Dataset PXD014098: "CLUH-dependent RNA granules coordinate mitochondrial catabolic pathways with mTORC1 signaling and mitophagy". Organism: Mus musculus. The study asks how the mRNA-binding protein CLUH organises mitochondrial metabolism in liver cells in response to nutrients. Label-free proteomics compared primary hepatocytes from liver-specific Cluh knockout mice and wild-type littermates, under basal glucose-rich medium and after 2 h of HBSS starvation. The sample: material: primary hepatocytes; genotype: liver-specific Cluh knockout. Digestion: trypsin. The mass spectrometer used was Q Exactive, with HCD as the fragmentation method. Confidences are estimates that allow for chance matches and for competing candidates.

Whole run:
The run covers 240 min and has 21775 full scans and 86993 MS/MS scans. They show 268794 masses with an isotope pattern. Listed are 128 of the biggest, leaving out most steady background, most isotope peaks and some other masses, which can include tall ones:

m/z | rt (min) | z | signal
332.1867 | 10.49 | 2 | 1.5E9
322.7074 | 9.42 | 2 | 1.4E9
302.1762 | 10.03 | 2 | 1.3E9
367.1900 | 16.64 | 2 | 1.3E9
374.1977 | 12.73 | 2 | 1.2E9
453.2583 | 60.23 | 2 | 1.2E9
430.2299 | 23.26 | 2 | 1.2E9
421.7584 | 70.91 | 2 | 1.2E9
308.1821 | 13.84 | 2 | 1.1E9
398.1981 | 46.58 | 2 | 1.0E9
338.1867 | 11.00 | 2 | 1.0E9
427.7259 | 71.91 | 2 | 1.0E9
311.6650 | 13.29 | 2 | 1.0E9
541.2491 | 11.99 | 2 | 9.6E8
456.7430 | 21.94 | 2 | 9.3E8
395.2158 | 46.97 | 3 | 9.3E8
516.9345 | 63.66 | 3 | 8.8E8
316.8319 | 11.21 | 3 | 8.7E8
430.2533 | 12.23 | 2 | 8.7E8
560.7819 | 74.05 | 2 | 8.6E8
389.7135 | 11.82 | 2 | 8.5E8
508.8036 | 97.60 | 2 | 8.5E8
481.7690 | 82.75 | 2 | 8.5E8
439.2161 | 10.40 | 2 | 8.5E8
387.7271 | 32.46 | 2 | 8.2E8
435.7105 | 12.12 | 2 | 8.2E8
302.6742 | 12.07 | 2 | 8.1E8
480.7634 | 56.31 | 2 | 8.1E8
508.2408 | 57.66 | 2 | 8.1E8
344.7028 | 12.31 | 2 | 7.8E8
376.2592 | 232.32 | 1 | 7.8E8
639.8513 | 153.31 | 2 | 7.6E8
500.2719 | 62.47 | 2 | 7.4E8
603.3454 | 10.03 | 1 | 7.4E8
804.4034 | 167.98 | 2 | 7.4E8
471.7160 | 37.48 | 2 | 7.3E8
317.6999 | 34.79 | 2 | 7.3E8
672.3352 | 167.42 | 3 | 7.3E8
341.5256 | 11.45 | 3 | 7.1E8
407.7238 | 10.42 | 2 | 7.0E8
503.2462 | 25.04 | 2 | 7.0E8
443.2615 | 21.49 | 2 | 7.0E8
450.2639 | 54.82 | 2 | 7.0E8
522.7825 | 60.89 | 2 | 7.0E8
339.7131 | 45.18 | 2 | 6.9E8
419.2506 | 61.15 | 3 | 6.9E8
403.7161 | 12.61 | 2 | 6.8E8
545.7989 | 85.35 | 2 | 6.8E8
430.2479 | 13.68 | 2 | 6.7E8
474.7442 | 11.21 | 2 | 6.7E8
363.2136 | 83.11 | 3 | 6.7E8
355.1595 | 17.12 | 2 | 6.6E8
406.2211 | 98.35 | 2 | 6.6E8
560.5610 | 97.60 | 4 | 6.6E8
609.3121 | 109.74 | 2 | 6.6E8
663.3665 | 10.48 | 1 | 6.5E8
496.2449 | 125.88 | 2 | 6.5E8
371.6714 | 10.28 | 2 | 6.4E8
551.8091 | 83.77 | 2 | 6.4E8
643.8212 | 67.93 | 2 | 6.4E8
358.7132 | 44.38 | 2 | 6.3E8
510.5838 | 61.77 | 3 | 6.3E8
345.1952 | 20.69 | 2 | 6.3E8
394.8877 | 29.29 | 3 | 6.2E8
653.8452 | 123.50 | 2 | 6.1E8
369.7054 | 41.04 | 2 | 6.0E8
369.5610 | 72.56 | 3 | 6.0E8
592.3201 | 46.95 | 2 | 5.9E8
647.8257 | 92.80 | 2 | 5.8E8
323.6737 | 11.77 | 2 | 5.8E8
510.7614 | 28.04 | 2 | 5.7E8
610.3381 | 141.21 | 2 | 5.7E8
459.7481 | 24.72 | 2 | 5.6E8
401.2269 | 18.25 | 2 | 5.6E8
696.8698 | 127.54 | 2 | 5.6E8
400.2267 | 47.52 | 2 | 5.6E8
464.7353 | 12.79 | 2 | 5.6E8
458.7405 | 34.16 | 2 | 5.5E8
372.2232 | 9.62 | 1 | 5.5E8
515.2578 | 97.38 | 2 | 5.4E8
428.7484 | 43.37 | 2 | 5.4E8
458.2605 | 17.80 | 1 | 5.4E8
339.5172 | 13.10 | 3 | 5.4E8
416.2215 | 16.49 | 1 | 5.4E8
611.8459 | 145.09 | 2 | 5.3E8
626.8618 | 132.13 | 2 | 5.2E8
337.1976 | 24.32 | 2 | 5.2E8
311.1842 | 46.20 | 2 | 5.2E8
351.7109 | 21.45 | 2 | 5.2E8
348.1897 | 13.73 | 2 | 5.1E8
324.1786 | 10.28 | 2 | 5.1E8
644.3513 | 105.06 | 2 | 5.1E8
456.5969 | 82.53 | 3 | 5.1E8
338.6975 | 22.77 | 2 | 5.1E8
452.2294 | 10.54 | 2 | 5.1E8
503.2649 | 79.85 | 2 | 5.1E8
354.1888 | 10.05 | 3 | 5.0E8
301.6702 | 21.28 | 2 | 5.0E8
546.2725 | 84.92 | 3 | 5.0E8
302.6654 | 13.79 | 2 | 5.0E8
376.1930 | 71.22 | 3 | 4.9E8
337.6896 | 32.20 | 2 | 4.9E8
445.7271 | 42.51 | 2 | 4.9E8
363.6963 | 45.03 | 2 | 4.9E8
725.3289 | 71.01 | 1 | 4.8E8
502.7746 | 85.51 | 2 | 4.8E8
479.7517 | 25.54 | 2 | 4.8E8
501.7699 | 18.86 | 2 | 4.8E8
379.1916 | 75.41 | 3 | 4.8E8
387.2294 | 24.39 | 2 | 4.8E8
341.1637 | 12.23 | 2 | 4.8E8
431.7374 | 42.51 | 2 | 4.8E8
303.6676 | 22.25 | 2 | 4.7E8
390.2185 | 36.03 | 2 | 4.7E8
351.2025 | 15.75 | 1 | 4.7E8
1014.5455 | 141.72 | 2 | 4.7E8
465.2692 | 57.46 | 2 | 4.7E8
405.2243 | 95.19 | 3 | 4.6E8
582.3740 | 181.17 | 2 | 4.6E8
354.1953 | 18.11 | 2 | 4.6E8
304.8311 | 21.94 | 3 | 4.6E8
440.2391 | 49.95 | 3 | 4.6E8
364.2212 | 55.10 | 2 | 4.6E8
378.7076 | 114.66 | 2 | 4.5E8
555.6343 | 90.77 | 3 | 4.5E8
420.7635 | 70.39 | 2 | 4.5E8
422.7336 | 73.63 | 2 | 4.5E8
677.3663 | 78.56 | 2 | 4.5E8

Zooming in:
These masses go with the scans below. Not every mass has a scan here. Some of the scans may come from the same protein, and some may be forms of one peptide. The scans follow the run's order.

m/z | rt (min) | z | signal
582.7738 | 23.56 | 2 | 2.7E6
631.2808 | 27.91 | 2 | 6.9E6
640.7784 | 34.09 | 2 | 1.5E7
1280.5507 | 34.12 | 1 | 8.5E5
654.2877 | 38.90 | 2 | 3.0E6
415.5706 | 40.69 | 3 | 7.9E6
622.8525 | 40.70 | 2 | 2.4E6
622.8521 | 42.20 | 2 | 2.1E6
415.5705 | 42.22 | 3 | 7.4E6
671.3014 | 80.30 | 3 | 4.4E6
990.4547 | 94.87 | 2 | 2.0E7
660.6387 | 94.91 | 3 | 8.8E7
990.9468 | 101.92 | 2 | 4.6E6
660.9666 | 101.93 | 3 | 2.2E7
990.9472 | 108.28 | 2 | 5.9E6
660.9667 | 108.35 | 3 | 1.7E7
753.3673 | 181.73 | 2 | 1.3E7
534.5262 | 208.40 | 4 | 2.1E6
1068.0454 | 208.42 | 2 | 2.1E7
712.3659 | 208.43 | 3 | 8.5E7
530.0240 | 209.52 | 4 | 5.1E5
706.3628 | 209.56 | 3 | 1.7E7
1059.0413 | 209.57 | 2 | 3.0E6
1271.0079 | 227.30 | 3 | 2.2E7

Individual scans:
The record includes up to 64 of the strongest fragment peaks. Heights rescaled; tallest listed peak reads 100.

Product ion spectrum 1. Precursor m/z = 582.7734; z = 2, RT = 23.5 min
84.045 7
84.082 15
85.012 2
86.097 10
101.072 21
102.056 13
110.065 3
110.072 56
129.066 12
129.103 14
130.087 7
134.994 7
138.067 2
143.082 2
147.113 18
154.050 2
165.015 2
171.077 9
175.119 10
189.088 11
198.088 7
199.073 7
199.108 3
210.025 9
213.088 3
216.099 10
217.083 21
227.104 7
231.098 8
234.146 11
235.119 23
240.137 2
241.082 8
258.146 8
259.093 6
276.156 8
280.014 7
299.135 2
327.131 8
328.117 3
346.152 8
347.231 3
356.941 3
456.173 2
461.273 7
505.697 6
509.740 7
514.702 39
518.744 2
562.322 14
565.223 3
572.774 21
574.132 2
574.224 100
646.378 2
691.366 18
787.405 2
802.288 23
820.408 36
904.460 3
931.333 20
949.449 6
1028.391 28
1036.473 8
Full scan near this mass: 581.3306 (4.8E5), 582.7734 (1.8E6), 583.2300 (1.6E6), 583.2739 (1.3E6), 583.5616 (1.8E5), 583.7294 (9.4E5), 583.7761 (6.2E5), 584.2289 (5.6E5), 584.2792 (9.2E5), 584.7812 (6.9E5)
Call: GASEEETNLSK (99%)
From: Carboxylesterase 1D (Ces1d, Q8VCT4) (or a close relative)
Fragment assignments: 84.045 [Imm-E-H2O]; 84.082 [Imm-K-NH3]; 86.097 [Imm-L/I]; 101.072 [a2]; 102.056 [Imm-E]; 129.066 [b2]; 129.103 [y1-H2O]; 130.087 [y1-NH3]; 147.113 [y1]; 198.088 [b3-H2O]; 216.099 [b3]; 234.146 [y2]; 327.131 [b4-H2O]; 347.231 [y3]; 456.173 [b5-H2O]; 461.273 [y4]; 509.740 [y9-H2O²⁺]; 518.744 [y9²⁺]; 562.322 [y5]; 691.366 [y6]; 820.408 [y7]; 949.449 [y8]; 1036.473 [y9]

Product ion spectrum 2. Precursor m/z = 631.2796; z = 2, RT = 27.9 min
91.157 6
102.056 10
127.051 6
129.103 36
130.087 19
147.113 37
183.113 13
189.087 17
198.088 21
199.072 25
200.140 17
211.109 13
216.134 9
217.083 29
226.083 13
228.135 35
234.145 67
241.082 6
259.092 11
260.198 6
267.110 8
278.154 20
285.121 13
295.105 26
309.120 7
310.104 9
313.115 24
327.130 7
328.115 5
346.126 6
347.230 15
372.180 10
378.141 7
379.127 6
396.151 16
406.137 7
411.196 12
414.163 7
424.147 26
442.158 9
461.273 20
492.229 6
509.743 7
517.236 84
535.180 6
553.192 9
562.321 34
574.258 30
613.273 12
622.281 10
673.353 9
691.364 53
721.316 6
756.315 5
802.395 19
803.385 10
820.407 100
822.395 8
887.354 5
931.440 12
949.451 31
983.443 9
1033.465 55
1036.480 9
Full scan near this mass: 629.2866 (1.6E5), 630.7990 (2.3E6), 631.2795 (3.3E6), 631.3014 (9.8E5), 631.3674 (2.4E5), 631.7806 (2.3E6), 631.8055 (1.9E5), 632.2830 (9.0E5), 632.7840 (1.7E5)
Relative to scan 1, this peptide measures about 97.01 Da heavier. The peaks in common include that scan's y2, y3, y4, y5, y6, y7, y8 and y9. Moved by the same mass: scan 1's b2 to 226.083 (b3 here), b3 to 313.115 (b4 here).
Call: D(-18.01)GASEEETNLSK (85%); none of these (15%)
From: Carboxylesterase 1D (Ces1d, Q8VCT4)
Fragment assignments: 102.056 [Imm-E]; 127.051 [a2]; 129.103 [y1-H2O]; 130.087 [y1-NH3]; 147.113 [y1]; 189.087 [int(SE-CO)]; 198.088 [a3]; 199.072 [int(SE-H2O)]; 200.140 [int(NL-CO)]; 216.134 [y2-H2O]; 217.083 [int(SE)]; 226.083 [b3]; 228.135 [int(NL)]; 234.145 [y2]; 241.082 [int(EE-H2O)]; 259.092 [int(EE)]; 285.121 [a4]; 295.105 [b4-H2O]; 313.115 [b4]; 328.115 [int(SEE-H2O)]; 346.126 [int(SEE)]; 347.230 [y3]; 414.163 [a5]; 424.147 [b5-H2O]; 442.158 [b5]; 461.273 [y4]; 509.743 [y9-H2O²⁺]; 553.192 [b6-H2O]; 562.321 [y5]; 574.258 [y11-NH3²⁺]; 622.281 [prec-H2O²⁺]; 673.353 [y6-H2O]; 691.364 [y6]; 802.395 [y7-H2O]; 803.385 [y7-NH3]; 820.407 [y7]; 931.440 [y8-H2O]; 949.451 [y8]; 1036.480 [y9]

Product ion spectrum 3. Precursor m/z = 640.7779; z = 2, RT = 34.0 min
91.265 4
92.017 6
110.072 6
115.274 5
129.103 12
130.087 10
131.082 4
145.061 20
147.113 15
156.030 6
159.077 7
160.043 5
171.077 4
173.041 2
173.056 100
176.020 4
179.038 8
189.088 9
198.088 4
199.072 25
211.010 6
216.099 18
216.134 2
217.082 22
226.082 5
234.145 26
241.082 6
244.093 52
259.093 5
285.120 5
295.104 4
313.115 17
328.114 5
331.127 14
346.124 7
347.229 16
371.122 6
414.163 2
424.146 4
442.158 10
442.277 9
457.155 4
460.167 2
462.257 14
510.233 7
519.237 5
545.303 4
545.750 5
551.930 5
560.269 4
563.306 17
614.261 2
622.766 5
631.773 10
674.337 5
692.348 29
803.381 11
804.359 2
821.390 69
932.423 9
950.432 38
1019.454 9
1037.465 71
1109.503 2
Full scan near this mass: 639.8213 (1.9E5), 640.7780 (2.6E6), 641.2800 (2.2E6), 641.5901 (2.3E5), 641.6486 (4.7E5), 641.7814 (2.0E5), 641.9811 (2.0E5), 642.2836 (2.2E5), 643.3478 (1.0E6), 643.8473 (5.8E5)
Against scan 2, the neutral mass is about 19.00 Da heavier. Recurring here: that scan's y1, y2 and y3.
Call: DGASEEETN(+0.98)LSK (99%)
From: Carboxylesterase 1D (Ces1d, Q8VCT4)
Fragment assignments: 129.103 [y1-H2O]; 130.087 [y1-NH3]; 131.082 [int(AS-CO)]; 145.061 [a2]; 147.113 [y1]; 159.077 [int(AS)]; 173.056 [b2]; 189.088 [int(SE-CO)]; 199.072 [int(SE-H2O)]; 216.099 [a3]; 216.134 [y2-H2O]; 217.082 [int(SE)]; 226.082 [b3-H2O]; 234.145 [y2]; 241.082 [int(EE-H2O)]; 244.093 [b3]; 259.093 [int(EE)]; 313.115 [b4-H2O]; 328.114 [int(SEE-H2O)]; 331.127 [b4]; 346.124 [int(SEE)]; 347.229 [y3]; 442.158 [b5-H2O]; 460.167 [b5]; 462.257 [y4]; 510.233 [y9-H2O²⁺]; 519.237 [y9²⁺]; 545.750 [y10-H2O²⁺]; 563.306 [y5]; 631.773 [prec-H2O²⁺]; 674.337 [y6-H2O]; 692.348 [y6]; 803.381 [y7-H2O]; 804.359 [y7-NH3]; 821.390 [y7]; 932.423 [y8-H2O]; 950.432 [y8]; 1019.454 [y9-H2O]; 1037.465 [y9]

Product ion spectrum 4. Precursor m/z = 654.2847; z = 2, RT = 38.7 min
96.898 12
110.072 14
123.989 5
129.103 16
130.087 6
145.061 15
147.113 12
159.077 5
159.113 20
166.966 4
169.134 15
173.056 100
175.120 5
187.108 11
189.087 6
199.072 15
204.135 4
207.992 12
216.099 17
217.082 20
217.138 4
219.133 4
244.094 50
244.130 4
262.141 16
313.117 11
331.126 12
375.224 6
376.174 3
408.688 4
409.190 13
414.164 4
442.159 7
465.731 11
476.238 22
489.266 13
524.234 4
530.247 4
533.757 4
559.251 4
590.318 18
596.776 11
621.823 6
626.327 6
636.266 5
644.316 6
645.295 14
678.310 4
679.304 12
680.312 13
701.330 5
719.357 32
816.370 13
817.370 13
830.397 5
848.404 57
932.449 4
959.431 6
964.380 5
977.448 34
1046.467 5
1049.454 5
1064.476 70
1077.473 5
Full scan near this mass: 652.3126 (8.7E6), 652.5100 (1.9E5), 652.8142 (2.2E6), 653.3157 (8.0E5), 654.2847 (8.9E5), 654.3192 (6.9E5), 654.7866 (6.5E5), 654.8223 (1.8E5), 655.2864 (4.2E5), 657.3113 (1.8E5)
Relative to scan 3, the neutral mass is about 27.01 Da heavier. The peaks in common include scan 3's b2, b3, b4 and y1. Moved by the same mass: that scan's y4 to 489.266, y5 to 590.318, y6 to 719.357, y7 to 848.404, y8 to 977.448.
Call: DGASEEETNLS(+27.99)K (90%)
From: Carboxylesterase 1D (Ces1d, Q8VCT4)
Fragment assignments: 129.103 [y1-H2O]; 130.087 [y1-NH3]; 145.061 [a2]; 147.113 [y1]; 159.077 [int(AS)]; 173.056 [b2]; 189.087 [int(SE-CO)]; 199.072 [int(SE-H2O)]; 216.099 [a3]; 217.082 [int(SE)]; 244.094 [b3]; 244.130 [y2-H2O]; 262.141 [y2]; 313.117 [b4-H2O]; 331.126 [b4]; 375.224 [y3]; 442.159 [b5-H2O]; 489.266 [y4]; 524.234 [y9-NH3²⁺]; 559.251 [y10-H2O²⁺]; 590.318 [y5]; 596.776 [y11²⁺]; 719.357 [y6]; 830.397 [y7-H2O]; 848.404 [y7]; 959.431 [y8-H2O]; 977.448 [y8]; 1046.467 [y9-H2O]; 1064.476 [y9]

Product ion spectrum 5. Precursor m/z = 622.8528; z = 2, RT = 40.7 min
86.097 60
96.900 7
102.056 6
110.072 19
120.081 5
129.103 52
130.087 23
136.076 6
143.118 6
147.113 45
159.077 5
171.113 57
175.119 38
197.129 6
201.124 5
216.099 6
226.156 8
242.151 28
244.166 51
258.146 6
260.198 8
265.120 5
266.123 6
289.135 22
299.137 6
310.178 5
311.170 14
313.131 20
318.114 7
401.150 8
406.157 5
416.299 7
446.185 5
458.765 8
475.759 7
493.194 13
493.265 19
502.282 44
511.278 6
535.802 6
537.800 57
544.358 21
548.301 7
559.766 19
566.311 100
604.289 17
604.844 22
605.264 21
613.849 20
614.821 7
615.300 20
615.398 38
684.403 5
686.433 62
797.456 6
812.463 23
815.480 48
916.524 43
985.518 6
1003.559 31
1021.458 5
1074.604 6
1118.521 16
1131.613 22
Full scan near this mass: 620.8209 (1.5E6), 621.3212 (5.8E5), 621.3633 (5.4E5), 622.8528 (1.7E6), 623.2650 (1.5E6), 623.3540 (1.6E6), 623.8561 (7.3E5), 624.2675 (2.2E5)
Call: IGASTQ(+0.98)AAQRLK (99%)
From: Carboxylesterase 1D (Ces1d, Q8VCT4)
Fragment assignments: 86.097 [Imm-L/I]; 129.103 [y1-H2O]; 130.087 [y1-NH3]; 143.118 [a2]; 147.113 [y1]; 159.077 [int(AS)]; 171.113 [b2]; 216.099 [int(GAS)]; 242.151 [b3]; 260.198 [y2]; 311.170 [b4-H2O]; 416.299 [y3]; 458.765 [y8²⁺]; 502.282 [y9²⁺]; 537.800 [y10²⁺]; 544.358 [y4]; 566.311 [y11²⁺]; 613.849 [prec-H2O²⁺]; 615.398 [y5]; 686.433 [y6]; 815.480 [y7]; 916.524 [y8]; 985.518 [b10]; 1003.559 [y9]; 1074.604 [y10]; 1131.613 [y11]

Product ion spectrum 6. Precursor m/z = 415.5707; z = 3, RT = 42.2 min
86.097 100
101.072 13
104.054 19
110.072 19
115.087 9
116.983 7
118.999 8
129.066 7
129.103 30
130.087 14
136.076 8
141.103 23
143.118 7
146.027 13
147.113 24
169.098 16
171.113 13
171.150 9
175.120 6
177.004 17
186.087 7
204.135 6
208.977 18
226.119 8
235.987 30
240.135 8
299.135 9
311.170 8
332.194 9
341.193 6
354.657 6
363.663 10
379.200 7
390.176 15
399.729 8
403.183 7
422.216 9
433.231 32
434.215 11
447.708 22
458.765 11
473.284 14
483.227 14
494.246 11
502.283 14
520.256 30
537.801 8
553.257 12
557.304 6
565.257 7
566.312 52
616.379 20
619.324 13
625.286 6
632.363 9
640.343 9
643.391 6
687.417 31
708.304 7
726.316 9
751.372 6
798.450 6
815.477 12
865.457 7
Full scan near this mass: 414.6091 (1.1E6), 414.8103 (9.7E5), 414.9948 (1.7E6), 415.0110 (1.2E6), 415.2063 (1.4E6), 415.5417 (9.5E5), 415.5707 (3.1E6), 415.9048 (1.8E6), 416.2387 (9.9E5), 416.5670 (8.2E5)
Same neutral mass as scan 5, in a different charge state. A modification may sit on another residue here, which would move the fragments between the two sites. The peaks in common include scan 5's b2, y1, y7, y8²⁺, y9²⁺, y10²⁺ and y11²⁺.
Call: IGASTQAAQ(+0.98)RLK (95%)
From: Carboxylesterase 1D (Ces1d, Q8VCT4)
Fragment assignments: 86.097 [Imm-L/I]; 101.072 [Imm-Q]; 129.103 [y1-H2O]; 130.087 [y1-NH3]; 143.118 [a2]; 147.113 [y1]; 171.113 [b2]; 311.170 [b4-H2O]; 399.729 [y7-NH3²⁺]; 458.765 [y8²⁺]; 502.283 [y9²⁺]; 537.801 [y10²⁺]; 557.304 [y11-H2O²⁺]; 566.312 [y11²⁺]; 616.379 [y5]; 687.417 [y6]; 798.450 [y7-NH3]; 815.477 [y7]

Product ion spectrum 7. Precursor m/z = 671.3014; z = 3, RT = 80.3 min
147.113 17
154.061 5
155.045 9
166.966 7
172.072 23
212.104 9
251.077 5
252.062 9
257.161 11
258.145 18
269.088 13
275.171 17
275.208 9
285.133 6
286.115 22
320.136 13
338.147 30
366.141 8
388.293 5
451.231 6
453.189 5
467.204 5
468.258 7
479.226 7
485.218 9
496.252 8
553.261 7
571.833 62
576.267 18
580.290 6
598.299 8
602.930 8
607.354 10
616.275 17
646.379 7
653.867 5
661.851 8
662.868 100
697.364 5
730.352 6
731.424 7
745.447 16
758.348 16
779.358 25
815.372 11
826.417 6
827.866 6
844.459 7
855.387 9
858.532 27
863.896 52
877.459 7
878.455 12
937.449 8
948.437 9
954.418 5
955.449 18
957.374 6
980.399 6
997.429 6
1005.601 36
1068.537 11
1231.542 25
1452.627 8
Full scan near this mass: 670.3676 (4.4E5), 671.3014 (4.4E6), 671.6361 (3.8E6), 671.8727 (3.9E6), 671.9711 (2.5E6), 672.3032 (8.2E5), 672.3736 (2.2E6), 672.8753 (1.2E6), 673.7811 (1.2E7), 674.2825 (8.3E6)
Call: NGNPNGGGLPHW(+31.99)PEYDQK (90%)
From: Carboxylesterase 1D (Ces1d, Q8VCT4)
Fragment assignments: 147.113 [y1]; 154.061 [b2-H2O]; 155.045 [b2-NH3]; 172.072 [b2]; 257.161 [y2-H2O]; 258.145 [y2-NH3]; 269.088 [b3-NH3]; 275.171 [y2]; 286.115 [b3]; 366.141 [b4-NH3]; 453.189 [int(PHW(+31.99))]; 496.252 [int(PNGGGL)]; 553.261 [y4]; 576.267 [y15³⁺]; 616.275 [y9²⁺]; 758.348 [y13²⁺]; 779.358 [y6]; 815.372 [y14²⁺]; 855.387 [y15-NH3²⁺]; 863.896 [y15²⁺]; 980.399 [y7-NH3]; 997.429 [y7]; 1231.542 [y9]

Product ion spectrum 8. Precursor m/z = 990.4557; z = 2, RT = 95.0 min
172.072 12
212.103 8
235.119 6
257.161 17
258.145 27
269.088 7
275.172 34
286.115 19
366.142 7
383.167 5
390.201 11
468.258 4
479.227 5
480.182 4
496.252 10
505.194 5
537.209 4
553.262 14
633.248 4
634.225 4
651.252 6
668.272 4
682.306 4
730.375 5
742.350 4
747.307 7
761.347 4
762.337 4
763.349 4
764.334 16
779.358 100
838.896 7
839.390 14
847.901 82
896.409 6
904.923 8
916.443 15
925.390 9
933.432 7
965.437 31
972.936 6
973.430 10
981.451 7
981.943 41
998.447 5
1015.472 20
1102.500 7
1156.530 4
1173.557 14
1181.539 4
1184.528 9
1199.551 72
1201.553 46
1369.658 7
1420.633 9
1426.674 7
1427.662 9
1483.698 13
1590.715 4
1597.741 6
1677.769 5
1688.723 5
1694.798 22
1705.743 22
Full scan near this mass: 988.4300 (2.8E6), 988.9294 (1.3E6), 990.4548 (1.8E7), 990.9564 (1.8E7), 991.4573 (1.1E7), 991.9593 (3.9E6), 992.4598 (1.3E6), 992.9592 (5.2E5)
Compared with scan 7, this peptide measures about 31.99 Da lighter. The peaks in common include that scan's b2, b3, y2, y4 and y6. Moved by the same mass, divided by the ion's charge: that scan's y7 to 965.437, y9 to 1199.551, y13²⁺ to 742.350, y15²⁺ to 847.901.
Call: NGNPNGGGLPHWPEYDQK (99%)
From: Carboxylesterase 1D (Ces1d, Q8VCT4)
Fragment assignments: 172.072 [b2]; 212.103 [int(NP)]; 235.119 [int(PH)]; 257.161 [y2-H2O]; 258.145 [y2-NH3]; 269.088 [b3-NH3]; 275.172 [y2]; 286.115 [b3]; 366.142 [b4-NH3]; 383.167 [b4]; 390.201 [y3]; 480.182 [b5-NH3]; 496.252 [int(PNGGGL)]; 505.194 [int(PEYD)]; 537.209 [b6-NH3]; 553.262 [y4]; 633.248 [int(PEYDQ)]; 651.252 [b8-NH3]; 668.272 [b8]; 682.306 [y5]; 742.350 [y13²⁺]; 761.347 [y6-H2O]; 762.337 [y6-NH3]; 763.349 [b9-H2O]; 764.334 [b9-NH3]; 779.358 [y6]; 838.896 [y15-H2O²⁺]; 839.390 [y15-NH3²⁺]; 847.901 [y15²⁺]; 896.409 [y16-NH3²⁺]; 904.923 [y16²⁺]; 933.432 [y17²⁺]; 965.437 [y7]; 981.451 [prec-H2O²⁺]; 981.943 [prec-NH3²⁺]; 998.447 [b11-NH3]; 1015.472 [b11]; 1102.500 [y8]; 1173.557 [a12]; 1181.539 [y9-H2O]; 1184.528 [b12-NH3]; 1199.551 [y9]; 1201.553 [b12]; 1369.658 [y11]; 1426.674 [y12]; 1483.698 [y13]; 1590.715 [b15]; 1597.741 [y14]; 1677.769 [y15-NH3]; 1688.723 [b16-NH3]; 1694.798 [y15]; 1705.743 [b16]

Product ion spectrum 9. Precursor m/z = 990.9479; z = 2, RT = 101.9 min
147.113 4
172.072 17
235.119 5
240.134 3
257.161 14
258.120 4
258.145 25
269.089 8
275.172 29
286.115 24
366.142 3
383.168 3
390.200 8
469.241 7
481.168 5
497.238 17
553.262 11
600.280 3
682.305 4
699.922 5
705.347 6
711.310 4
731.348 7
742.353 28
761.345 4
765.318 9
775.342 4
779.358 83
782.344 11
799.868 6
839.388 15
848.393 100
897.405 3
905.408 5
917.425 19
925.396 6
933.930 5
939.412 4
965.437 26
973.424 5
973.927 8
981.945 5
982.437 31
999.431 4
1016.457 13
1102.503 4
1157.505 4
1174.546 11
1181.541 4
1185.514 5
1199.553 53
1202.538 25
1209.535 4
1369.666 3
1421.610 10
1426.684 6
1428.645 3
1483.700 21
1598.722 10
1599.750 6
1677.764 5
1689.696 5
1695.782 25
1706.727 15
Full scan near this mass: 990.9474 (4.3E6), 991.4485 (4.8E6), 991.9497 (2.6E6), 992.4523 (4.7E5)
Against scan 8, this peptide measures about 0.98 Da heavier. Shared peaks include scan 8's y6, y7, y8, y9, y11, y12, y13 and y13²⁺. Shifted by that mass: scan 8's b11 to 1016.457, b12 to 1202.538, b16 to 1706.727, y14 to 1598.722, y15 to 1695.782.
Call: NGNPN(+0.98)GGGLPHWPEYDQK (99%)
From: Carboxylesterase 1D (Ces1d, Q8VCT4)
Fragment assignments: 147.113 [y1]; 172.072 [b2]; 235.119 [int(PH)]; 257.161 [y2-H2O]; 258.120 [a3]; 258.145 [y2-NH3]; 269.089 [b3-NH3]; 275.172 [y2]; 286.115 [b3]; 366.142 [b4-NH3]; 383.168 [b4]; 390.200 [y3]; 481.168 [b5-NH3]; 497.238 [int(PN(+0.98)GGGL)]; 553.262 [y4]; 600.280 [y9²⁺]; 682.305 [y5]; 742.353 [y13²⁺]; 761.345 [y6-H2O]; 765.318 [b9-NH3]; 779.358 [y6]; 782.344 [b9]; 799.868 [y14²⁺]; 839.388 [y15-H2O²⁺]; 848.393 [y15²⁺]; 905.408 [y16²⁺]; 933.930 [y17²⁺]; 965.437 [y7]; 981.945 [prec-H2O²⁺]; 982.437 [prec-NH3²⁺]; 999.431 [b11-NH3]; 1016.457 [b11]; 1102.503 [y8]; 1174.546 [a12]; 1181.541 [y9-H2O]; 1185.514 [b12-NH3]; 1199.553 [y9]; 1202.538 [b12]; 1369.666 [y11]; 1426.684 [y12]; 1428.645 [b14]; 1483.700 [y13]; 1598.722 [y14]; 1677.764 [y15-H2O]; 1689.696 [b16-NH3]; 1695.782 [y15]; 1706.727 [b16]

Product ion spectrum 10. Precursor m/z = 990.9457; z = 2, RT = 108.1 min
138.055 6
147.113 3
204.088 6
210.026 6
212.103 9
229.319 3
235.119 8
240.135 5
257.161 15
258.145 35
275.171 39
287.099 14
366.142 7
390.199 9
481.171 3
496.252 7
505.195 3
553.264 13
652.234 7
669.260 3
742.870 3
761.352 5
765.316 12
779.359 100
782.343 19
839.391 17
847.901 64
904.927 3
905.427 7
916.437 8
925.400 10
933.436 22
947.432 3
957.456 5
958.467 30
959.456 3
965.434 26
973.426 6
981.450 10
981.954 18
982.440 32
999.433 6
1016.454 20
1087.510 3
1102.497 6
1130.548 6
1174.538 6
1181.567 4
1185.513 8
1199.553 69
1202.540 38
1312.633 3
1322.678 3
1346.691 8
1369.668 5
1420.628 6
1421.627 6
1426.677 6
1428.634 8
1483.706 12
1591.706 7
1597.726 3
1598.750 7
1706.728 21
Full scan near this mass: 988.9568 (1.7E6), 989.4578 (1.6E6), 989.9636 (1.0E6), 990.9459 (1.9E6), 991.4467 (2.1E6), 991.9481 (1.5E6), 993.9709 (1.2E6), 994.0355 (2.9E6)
Same precursor as scan 9, but 6 min later. A modification may sit on another residue here, which would move the fragments between the two sites. The peaks in common include that scan's y4, y6, y7, y8, y9, y11, y12 and y13.
Call: N(+0.98)GNPNGGGLPHWPEYDQK (95%)
From: Carboxylesterase 1D (Ces1d, Q8VCT4)
Fragment assignments: 147.113 [y1]; 212.103 [int(NP)]; 235.119 [int(PH)]; 257.161 [y2-H2O]; 258.145 [y2-NH3]; 275.171 [y2]; 287.099 [b3]; 366.142 [b4-H2O]; 390.199 [y3]; 481.171 [b5-NH3]; 496.252 [int(PNGGGL)]; 505.195 [int(PEYD)]; 553.264 [y4]; 652.234 [b8-NH3]; 669.260 [b8]; 761.352 [y6-H2O]; 765.316 [b9-NH3]; 779.359 [y6]; 782.343 [b9]; 839.391 [y15-NH3²⁺]; 847.901 [y15²⁺]; 904.927 [y16²⁺]; 905.427 [y16²⁺ iso1]; 933.436 [y17²⁺]; 947.432 [y7-H2O]; 965.434 [y7]; 981.954 [prec-H2O²⁺]; 982.440 [prec-NH3²⁺]; 999.433 [b11-NH3]; 1016.454 [b11]; 1102.497 [y8]; 1174.538 [a12]; 1185.513 [b12-NH3]; 1199.553 [y9]; 1202.540 [b12]; 1312.633 [y10]; 1369.668 [y11]; 1426.677 [y12]; 1428.634 [b14]; 1483.706 [y13]; 1591.706 [b15]; 1597.726 [y14]; 1706.728 [b16]

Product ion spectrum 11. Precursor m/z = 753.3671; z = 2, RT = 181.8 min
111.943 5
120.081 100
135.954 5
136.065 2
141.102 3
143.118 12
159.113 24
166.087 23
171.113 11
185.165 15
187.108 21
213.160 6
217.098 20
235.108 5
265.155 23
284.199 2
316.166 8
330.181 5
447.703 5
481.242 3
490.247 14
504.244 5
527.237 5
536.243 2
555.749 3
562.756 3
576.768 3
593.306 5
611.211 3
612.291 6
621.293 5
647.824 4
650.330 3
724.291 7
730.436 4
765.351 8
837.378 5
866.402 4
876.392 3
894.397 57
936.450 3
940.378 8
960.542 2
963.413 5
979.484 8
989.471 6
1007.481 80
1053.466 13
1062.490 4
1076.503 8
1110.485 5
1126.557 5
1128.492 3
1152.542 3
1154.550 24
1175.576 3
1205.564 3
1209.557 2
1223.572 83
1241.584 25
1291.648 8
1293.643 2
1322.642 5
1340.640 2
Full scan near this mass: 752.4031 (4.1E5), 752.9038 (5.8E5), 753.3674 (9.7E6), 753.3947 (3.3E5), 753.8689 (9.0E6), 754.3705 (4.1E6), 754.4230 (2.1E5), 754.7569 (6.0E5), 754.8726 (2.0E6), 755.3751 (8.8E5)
Call: AVIGDHGDEIFSVF (99%)
From: Carboxylesterase 1D (Ces1d, Q8VCT4)
Fragment assignments: 120.081 [Imm-F]; 143.118 [a2]; 159.113 [int(SV-CO)]; 166.087 [y1]; 171.113 [b2]; 185.165 [int(VI-CO)]; 187.108 [int(SV)]; 213.160 [int(VI)]; 217.098 [int(FS-H2O)]; 235.108 [int(FS)]; 265.155 [y2]; 284.199 [b3]; 447.703 [b9²⁺]; 481.242 [y4-H2O]; 504.244 [b10²⁺]; 593.306 [b6]; 612.291 [b12-H2O²⁺]; 621.293 [b12²⁺]; 650.330 [b7]; 765.351 [b8]; 866.402 [a9]; 876.392 [b9-H2O]; 894.397 [b9]; 979.484 [a10]; 989.471 [b10-H2O]; 1007.481 [b10]; 1126.557 [a11]; 1154.550 [b11]; 1223.572 [b12-H2O]; 1241.584 [b12]; 1322.642 [b13-H2O]; 1340.640 [b13]

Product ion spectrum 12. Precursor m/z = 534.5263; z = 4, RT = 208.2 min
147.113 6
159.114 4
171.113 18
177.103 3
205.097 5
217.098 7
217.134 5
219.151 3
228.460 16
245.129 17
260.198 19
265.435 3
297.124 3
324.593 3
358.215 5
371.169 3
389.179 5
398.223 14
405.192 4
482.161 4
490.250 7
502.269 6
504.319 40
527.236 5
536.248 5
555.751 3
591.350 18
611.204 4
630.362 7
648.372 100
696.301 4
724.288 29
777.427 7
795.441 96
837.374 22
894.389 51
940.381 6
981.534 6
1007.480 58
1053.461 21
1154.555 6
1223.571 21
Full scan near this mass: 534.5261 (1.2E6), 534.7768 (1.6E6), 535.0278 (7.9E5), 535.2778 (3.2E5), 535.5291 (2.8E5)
Compared with scan 11, the neutral mass is about 629.36 Da heavier. The peaks in common include that scan's b2, b9, b10 and b11. Shifted by that mass: that scan's y1 to 795.441 (y7 here).
Call: AVIGDHGDEIFSVFGSPFLK (99%)
From: Carboxylesterase 1D (Ces1d, Q8VCT4)
Fragment assignments: 147.113 [y1]; 171.113 [b2]; 177.103 [int(FG-CO)]; 205.097 [int(FG)]; 217.134 [int(PF-CO)]; 245.129 [int(PF)]; 260.198 [y2]; 358.215 [int(PFL)]; 389.179 [int(FGSP)]; 398.223 [y7²⁺]; 504.319 [y4]; 591.350 [y5]; 630.362 [y6-H2O]; 648.372 [y6]; 777.427 [y7-H2O]; 795.441 [y7]; 894.389 [b9]; 981.534 [y9]; 1007.480 [b10]; 1154.555 [b11]; 1223.571 [b12-H2O]

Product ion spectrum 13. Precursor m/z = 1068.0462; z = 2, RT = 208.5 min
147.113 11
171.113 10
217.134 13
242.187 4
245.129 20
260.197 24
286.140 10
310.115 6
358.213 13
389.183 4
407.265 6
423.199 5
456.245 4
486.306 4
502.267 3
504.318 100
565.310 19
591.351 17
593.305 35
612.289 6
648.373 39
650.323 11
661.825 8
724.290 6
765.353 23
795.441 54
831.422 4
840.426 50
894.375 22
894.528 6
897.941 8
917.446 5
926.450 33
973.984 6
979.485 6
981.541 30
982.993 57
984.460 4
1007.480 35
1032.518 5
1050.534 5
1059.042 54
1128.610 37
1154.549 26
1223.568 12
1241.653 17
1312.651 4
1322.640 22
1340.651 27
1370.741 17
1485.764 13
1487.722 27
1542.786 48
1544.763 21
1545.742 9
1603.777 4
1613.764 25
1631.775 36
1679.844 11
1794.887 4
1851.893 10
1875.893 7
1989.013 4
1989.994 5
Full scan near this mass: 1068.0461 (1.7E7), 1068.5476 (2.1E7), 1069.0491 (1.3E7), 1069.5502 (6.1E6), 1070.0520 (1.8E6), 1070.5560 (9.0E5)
Same neutral mass as scan 12, at another charge and at about the same time. Shared peaks include scan 12's b11, y1, y2, y4, y5, y6, y7 and y9.
Call: AVIGDHGDEIFSVFGSPFLK (99%)
From: Carboxylesterase 1D (Ces1d, Q8VCT4)
Fragment assignments: 147.113 [y1]; 171.113 [b2]; 217.134 [int(PF-CO)]; 242.187 [y2-H2O]; 245.129 [int(PF)]; 260.197 [y2]; 286.140 [int(IGD)]; 310.115 [int(GDH)]; 358.213 [int(PFL)]; 389.183 [int(FGSP)]; 407.265 [y3]; 423.199 [int(IGDH)]; 456.245 [b5]; 486.306 [y4-H2O]; 504.318 [y4]; 565.310 [a6]; 591.351 [y5]; 593.305 [b6]; 612.289 [b12-H2O²⁺]; 648.373 [y6]; 650.323 [b7]; 661.825 [b13-H2O²⁺]; 765.353 [b8]; 795.441 [y7]; 831.422 [y15-H2O²⁺]; 840.426 [y15²⁺]; 897.941 [y16²⁺]; 917.446 [y17-H2O²⁺]; 926.450 [y17²⁺]; 973.984 [y18-H2O²⁺]; 979.485 [a10]; 981.541 [y9]; 982.993 [y18²⁺]; 1007.480 [b10]; 1032.518 [y19²⁺]; 1059.042 [prec-H2O²⁺]; 1128.610 [y10]; 1154.549 [b11]; 1223.568 [b12-H2O]; 1312.651 [a13]; 1322.640 [b13-H2O]; 1340.651 [b13]; 1370.741 [y12]; 1485.764 [y13]; 1487.722 [b14]; 1542.786 [y14]; 1603.777 [a16]; 1613.764 [b16-H2O]; 1631.775 [b16]; 1679.844 [y15]; 1794.887 [y16]; 1851.893 [y17]; 1875.893 [b18]

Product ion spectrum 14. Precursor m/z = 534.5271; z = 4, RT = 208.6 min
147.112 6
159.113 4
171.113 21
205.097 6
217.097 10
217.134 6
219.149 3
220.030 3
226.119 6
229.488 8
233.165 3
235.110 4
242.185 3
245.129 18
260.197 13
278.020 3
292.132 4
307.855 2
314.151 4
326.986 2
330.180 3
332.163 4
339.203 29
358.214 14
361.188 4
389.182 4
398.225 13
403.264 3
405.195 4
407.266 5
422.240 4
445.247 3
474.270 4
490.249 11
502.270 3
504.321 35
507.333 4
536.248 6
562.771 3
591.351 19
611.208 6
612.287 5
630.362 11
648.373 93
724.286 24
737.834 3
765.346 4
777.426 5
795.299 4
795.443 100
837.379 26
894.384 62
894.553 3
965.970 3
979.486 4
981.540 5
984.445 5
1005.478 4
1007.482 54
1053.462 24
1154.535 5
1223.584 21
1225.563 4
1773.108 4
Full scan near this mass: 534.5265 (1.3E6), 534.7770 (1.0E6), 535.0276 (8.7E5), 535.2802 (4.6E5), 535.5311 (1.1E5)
Same neutral mass as scan 13, in a different charge state and at about the same time. Shared peaks include that scan's y1, y2, y3, y4, y5, y6, y7 and y9.
Call: AVIGDHGDEIFSVFGSPFLK (99%)
From: Carboxylesterase 1D (Ces1d, Q8VCT4)
Fragment assignments: 147.112 [y1]; 171.113 [b2]; 205.097 [int(FG)]; 217.097 [int(FS-H2O)]; 217.134 [int(PF-CO)]; 235.110 [int(FS)]; 242.185 [y2-H2O]; 245.129 [int(PF)]; 260.197 [y2]; 292.132 [int(FGS)]; 314.151 [int(SPF-H2O)]; 332.163 [int(SPF)]; 358.214 [int(PFL)]; 389.182 [int(FGSP)]; 398.225 [y7²⁺]; 407.266 [y3]; 445.247 [int(SPFL)]; 504.321 [y4]; 591.351 [y5]; 612.287 [b12-H2O²⁺]; 630.362 [y6-H2O]; 648.373 [y6]; 765.346 [b8]; 777.426 [y7-H2O]; 795.443 [y7]; 894.384 [b9]; 979.486 [a10]; 981.540 [y9]; 1007.482 [b10]; 1154.535 [b11]; 1223.584 [b12-H2O]

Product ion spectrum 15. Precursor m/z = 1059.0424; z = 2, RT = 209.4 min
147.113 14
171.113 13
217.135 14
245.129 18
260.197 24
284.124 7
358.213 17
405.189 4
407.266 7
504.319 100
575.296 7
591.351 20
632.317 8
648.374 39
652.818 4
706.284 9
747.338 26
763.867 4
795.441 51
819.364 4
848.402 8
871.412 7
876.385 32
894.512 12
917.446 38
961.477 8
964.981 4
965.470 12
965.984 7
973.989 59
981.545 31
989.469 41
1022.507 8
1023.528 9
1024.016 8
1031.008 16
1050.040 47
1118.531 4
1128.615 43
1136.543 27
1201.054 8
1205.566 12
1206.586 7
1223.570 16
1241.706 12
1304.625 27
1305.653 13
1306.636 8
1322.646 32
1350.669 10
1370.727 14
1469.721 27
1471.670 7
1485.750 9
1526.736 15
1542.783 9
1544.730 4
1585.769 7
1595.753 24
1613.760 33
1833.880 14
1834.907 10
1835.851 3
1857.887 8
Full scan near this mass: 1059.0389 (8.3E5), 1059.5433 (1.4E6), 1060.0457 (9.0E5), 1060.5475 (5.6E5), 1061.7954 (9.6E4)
Against scan 12, this peptide measures about 18.01 Da lighter. The peaks in common include scan 12's b2, y1, y2, y4, y5, y6, y7 and y9. Shifted by that mass: scan 12's b9 to 876.385, b10 to 989.469, b11 to 1136.543.
Call: AVIGD(-18.01)HGDEIFSVFGSPFLK (85%); none of these (15%)
From: Carboxylesterase 1D (Ces1d, Q8VCT4)
Fragment assignments: 147.113 [y1]; 171.113 [b2]; 217.135 [int(PF-CO)]; 245.129 [int(PF)]; 260.197 [y2]; 358.213 [int(PFL)]; 405.189 [int(IGD(-18.01)H)]; 407.266 [y3]; 504.319 [y4]; 575.296 [b6]; 591.351 [y5]; 632.317 [b7]; 648.374 [y6]; 652.818 [b13-H2O²⁺]; 747.338 [b8]; 763.867 [b15²⁺]; 795.441 [y7]; 876.385 [b9]; 894.512 [y8]; 917.446 [y17²⁺]; 961.477 [a10]; 964.981 [y18-H2O²⁺]; 965.470 [y18-NH3²⁺]; 973.989 [y18²⁺]; 981.545 [y9]; 989.469 [b10]; 1023.528 [y19²⁺]; 1050.040 [prec-H2O²⁺]; 1118.531 [b11-H2O]; 1128.615 [y10]; 1136.543 [b11]; 1205.566 [b12-H2O]; 1223.570 [b12]; 1241.706 [y11]; 1304.625 [b13-H2O]; 1322.646 [b13]; 1370.727 [y12]; 1469.721 [b14]; 1485.750 [y13]; 1526.736 [b15]; 1542.783 [y14]; 1585.769 [a16]; 1595.753 [b16-H2O]; 1613.760 [b16]; 1833.880 [y17]; 1857.887 [b18]

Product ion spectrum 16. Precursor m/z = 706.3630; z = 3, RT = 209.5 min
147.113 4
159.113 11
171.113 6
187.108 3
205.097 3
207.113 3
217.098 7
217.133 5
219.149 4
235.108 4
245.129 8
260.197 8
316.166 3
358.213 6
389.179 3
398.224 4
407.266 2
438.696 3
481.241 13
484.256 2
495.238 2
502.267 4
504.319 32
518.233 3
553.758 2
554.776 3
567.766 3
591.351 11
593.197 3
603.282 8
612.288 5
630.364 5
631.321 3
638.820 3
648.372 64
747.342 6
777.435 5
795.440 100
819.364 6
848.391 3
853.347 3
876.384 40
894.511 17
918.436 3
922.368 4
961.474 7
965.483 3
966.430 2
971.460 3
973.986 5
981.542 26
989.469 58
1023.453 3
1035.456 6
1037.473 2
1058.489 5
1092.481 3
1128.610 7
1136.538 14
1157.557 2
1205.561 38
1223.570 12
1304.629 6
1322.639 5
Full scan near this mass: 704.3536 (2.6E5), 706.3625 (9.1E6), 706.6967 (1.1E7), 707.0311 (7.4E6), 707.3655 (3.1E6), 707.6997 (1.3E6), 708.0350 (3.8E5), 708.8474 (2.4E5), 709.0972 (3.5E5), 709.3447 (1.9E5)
Call: AVIGDHGD(-18.01)EIFSVFGSPFLK (40%); AVIGD(-18.01)HGDEIFSVFGSPFLK (40%); none of these (20%)
Positional isomers that this scan does not fully resolve.
From: Carboxylesterase 1D (Ces1d, Q8VCT4)
Fragment assignments (first sequence): 147.113 [y1]; 159.113 [int(SV-CO)]; 171.113 [b2]; 187.108 [int(SV)]; 205.097 [int(FG)]; 207.113 [int(FS-CO)]; 217.098 [int(FS-H2O)]; 217.133 [int(PF-CO)]; 235.108 [int(FS)]; 245.129 [int(PF)]; 260.197 [y2]; 358.213 [int(PFL)]; 389.179 [int(FGSP)]; 398.224 [y7²⁺]; 407.266 [y3]; 438.696 [b9²⁺]; 495.238 [b10²⁺]; 504.319 [y4]; 591.351 [y5]; 603.282 [b12-H2O²⁺]; 612.288 [b12²⁺]; 630.364 [y6-H2O]; 648.372 [y6]; 747.342 [b8]; 777.435 [y7-H2O]; 795.440 [y7]; 848.391 [a9]; 876.384 [b9]; 894.511 [y8]; 961.474 [a10]; 965.483 [y18-NH3²⁺]; 971.460 [b10-H2O]; 973.986 [y18²⁺]; 981.542 [y9]; 989.469 [b10]; 1128.610 [y10]; 1136.538 [b11]; 1205.561 [b12-H2O]; 1223.570 [b12]; 1304.629 [b13-H2O]; 1322.639 [b13]

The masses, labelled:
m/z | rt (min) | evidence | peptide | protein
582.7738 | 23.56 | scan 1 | GASEEETNLSK | Ces1d (or a close relative)
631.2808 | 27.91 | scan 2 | D(-18.01)GASEEETNLSK | Ces1d
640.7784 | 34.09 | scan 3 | DGASEEETN(+0.98)LSK | Ces1d
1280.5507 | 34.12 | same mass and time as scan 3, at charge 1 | DGASEEETN(+0.98)LSK | Ces1d
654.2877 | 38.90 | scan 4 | DGASEEETNLS(+27.99)K | Ces1d
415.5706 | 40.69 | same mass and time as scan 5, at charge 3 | IGASTQ(+0.98)AAQRLK | Ces1d
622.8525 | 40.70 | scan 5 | IGASTQ(+0.98)AAQRLK | Ces1d
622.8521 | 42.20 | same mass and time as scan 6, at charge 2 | IGASTQAAQ(+0.98)RLK | Ces1d
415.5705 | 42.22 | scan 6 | IGASTQAAQ(+0.98)RLK | Ces1d
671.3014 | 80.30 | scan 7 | NGNPNGGGLPHW(+31.99)PEYDQK | Ces1d
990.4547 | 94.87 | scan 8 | NGNPNGGGLPHWPEYDQK | Ces1d
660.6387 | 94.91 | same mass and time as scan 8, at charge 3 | NGNPNGGGLPHWPEYDQK | Ces1d
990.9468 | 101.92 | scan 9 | NGNPN(+0.98)GGGLPHWPEYDQK | Ces1d
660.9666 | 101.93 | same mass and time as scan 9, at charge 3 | NGNPN(+0.98)GGGLPHWPEYDQK | Ces1d
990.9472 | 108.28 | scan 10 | N(+0.98)GNPNGGGLPHWPEYDQK | Ces1d
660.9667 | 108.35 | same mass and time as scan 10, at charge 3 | N(+0.98)GNPNGGGLPHWPEYDQK | Ces1d
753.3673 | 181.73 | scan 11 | AVIGDHGDEIFSVF | Ces1d
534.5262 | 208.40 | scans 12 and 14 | AVIGDHGDEIFSVFGSPFLK | Ces1d
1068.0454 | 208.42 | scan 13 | AVIGDHGDEIFSVFGSPFLK | Ces1d
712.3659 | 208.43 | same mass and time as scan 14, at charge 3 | AVIGDHGDEIFSVFGSPFLK | Ces1d
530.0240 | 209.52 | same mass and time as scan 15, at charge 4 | AVIGD(-18.01)HGDEIFSVFGSPFLK | Ces1d
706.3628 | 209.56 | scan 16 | AVIGDHGD(-18.01)EIFSVFGSPFLK (site uncertain) | Ces1d
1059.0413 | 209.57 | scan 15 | AVIGD(-18.01)HGDEIFSVFGSPFLK | Ces1d
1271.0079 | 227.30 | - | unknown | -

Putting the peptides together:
- Scans 1, 2, 3, 4, 5, 6, 7, 8, 9, 10, 11, 12, 13, 14, 15 and 16: 6 peptides of Carboxylesterase 1D (Ces1d, Q8VCT4). These scans cover residues 461-492, 504-521 and 527-538 of its 565 residues. 1 of the peptides could also come from a close relative.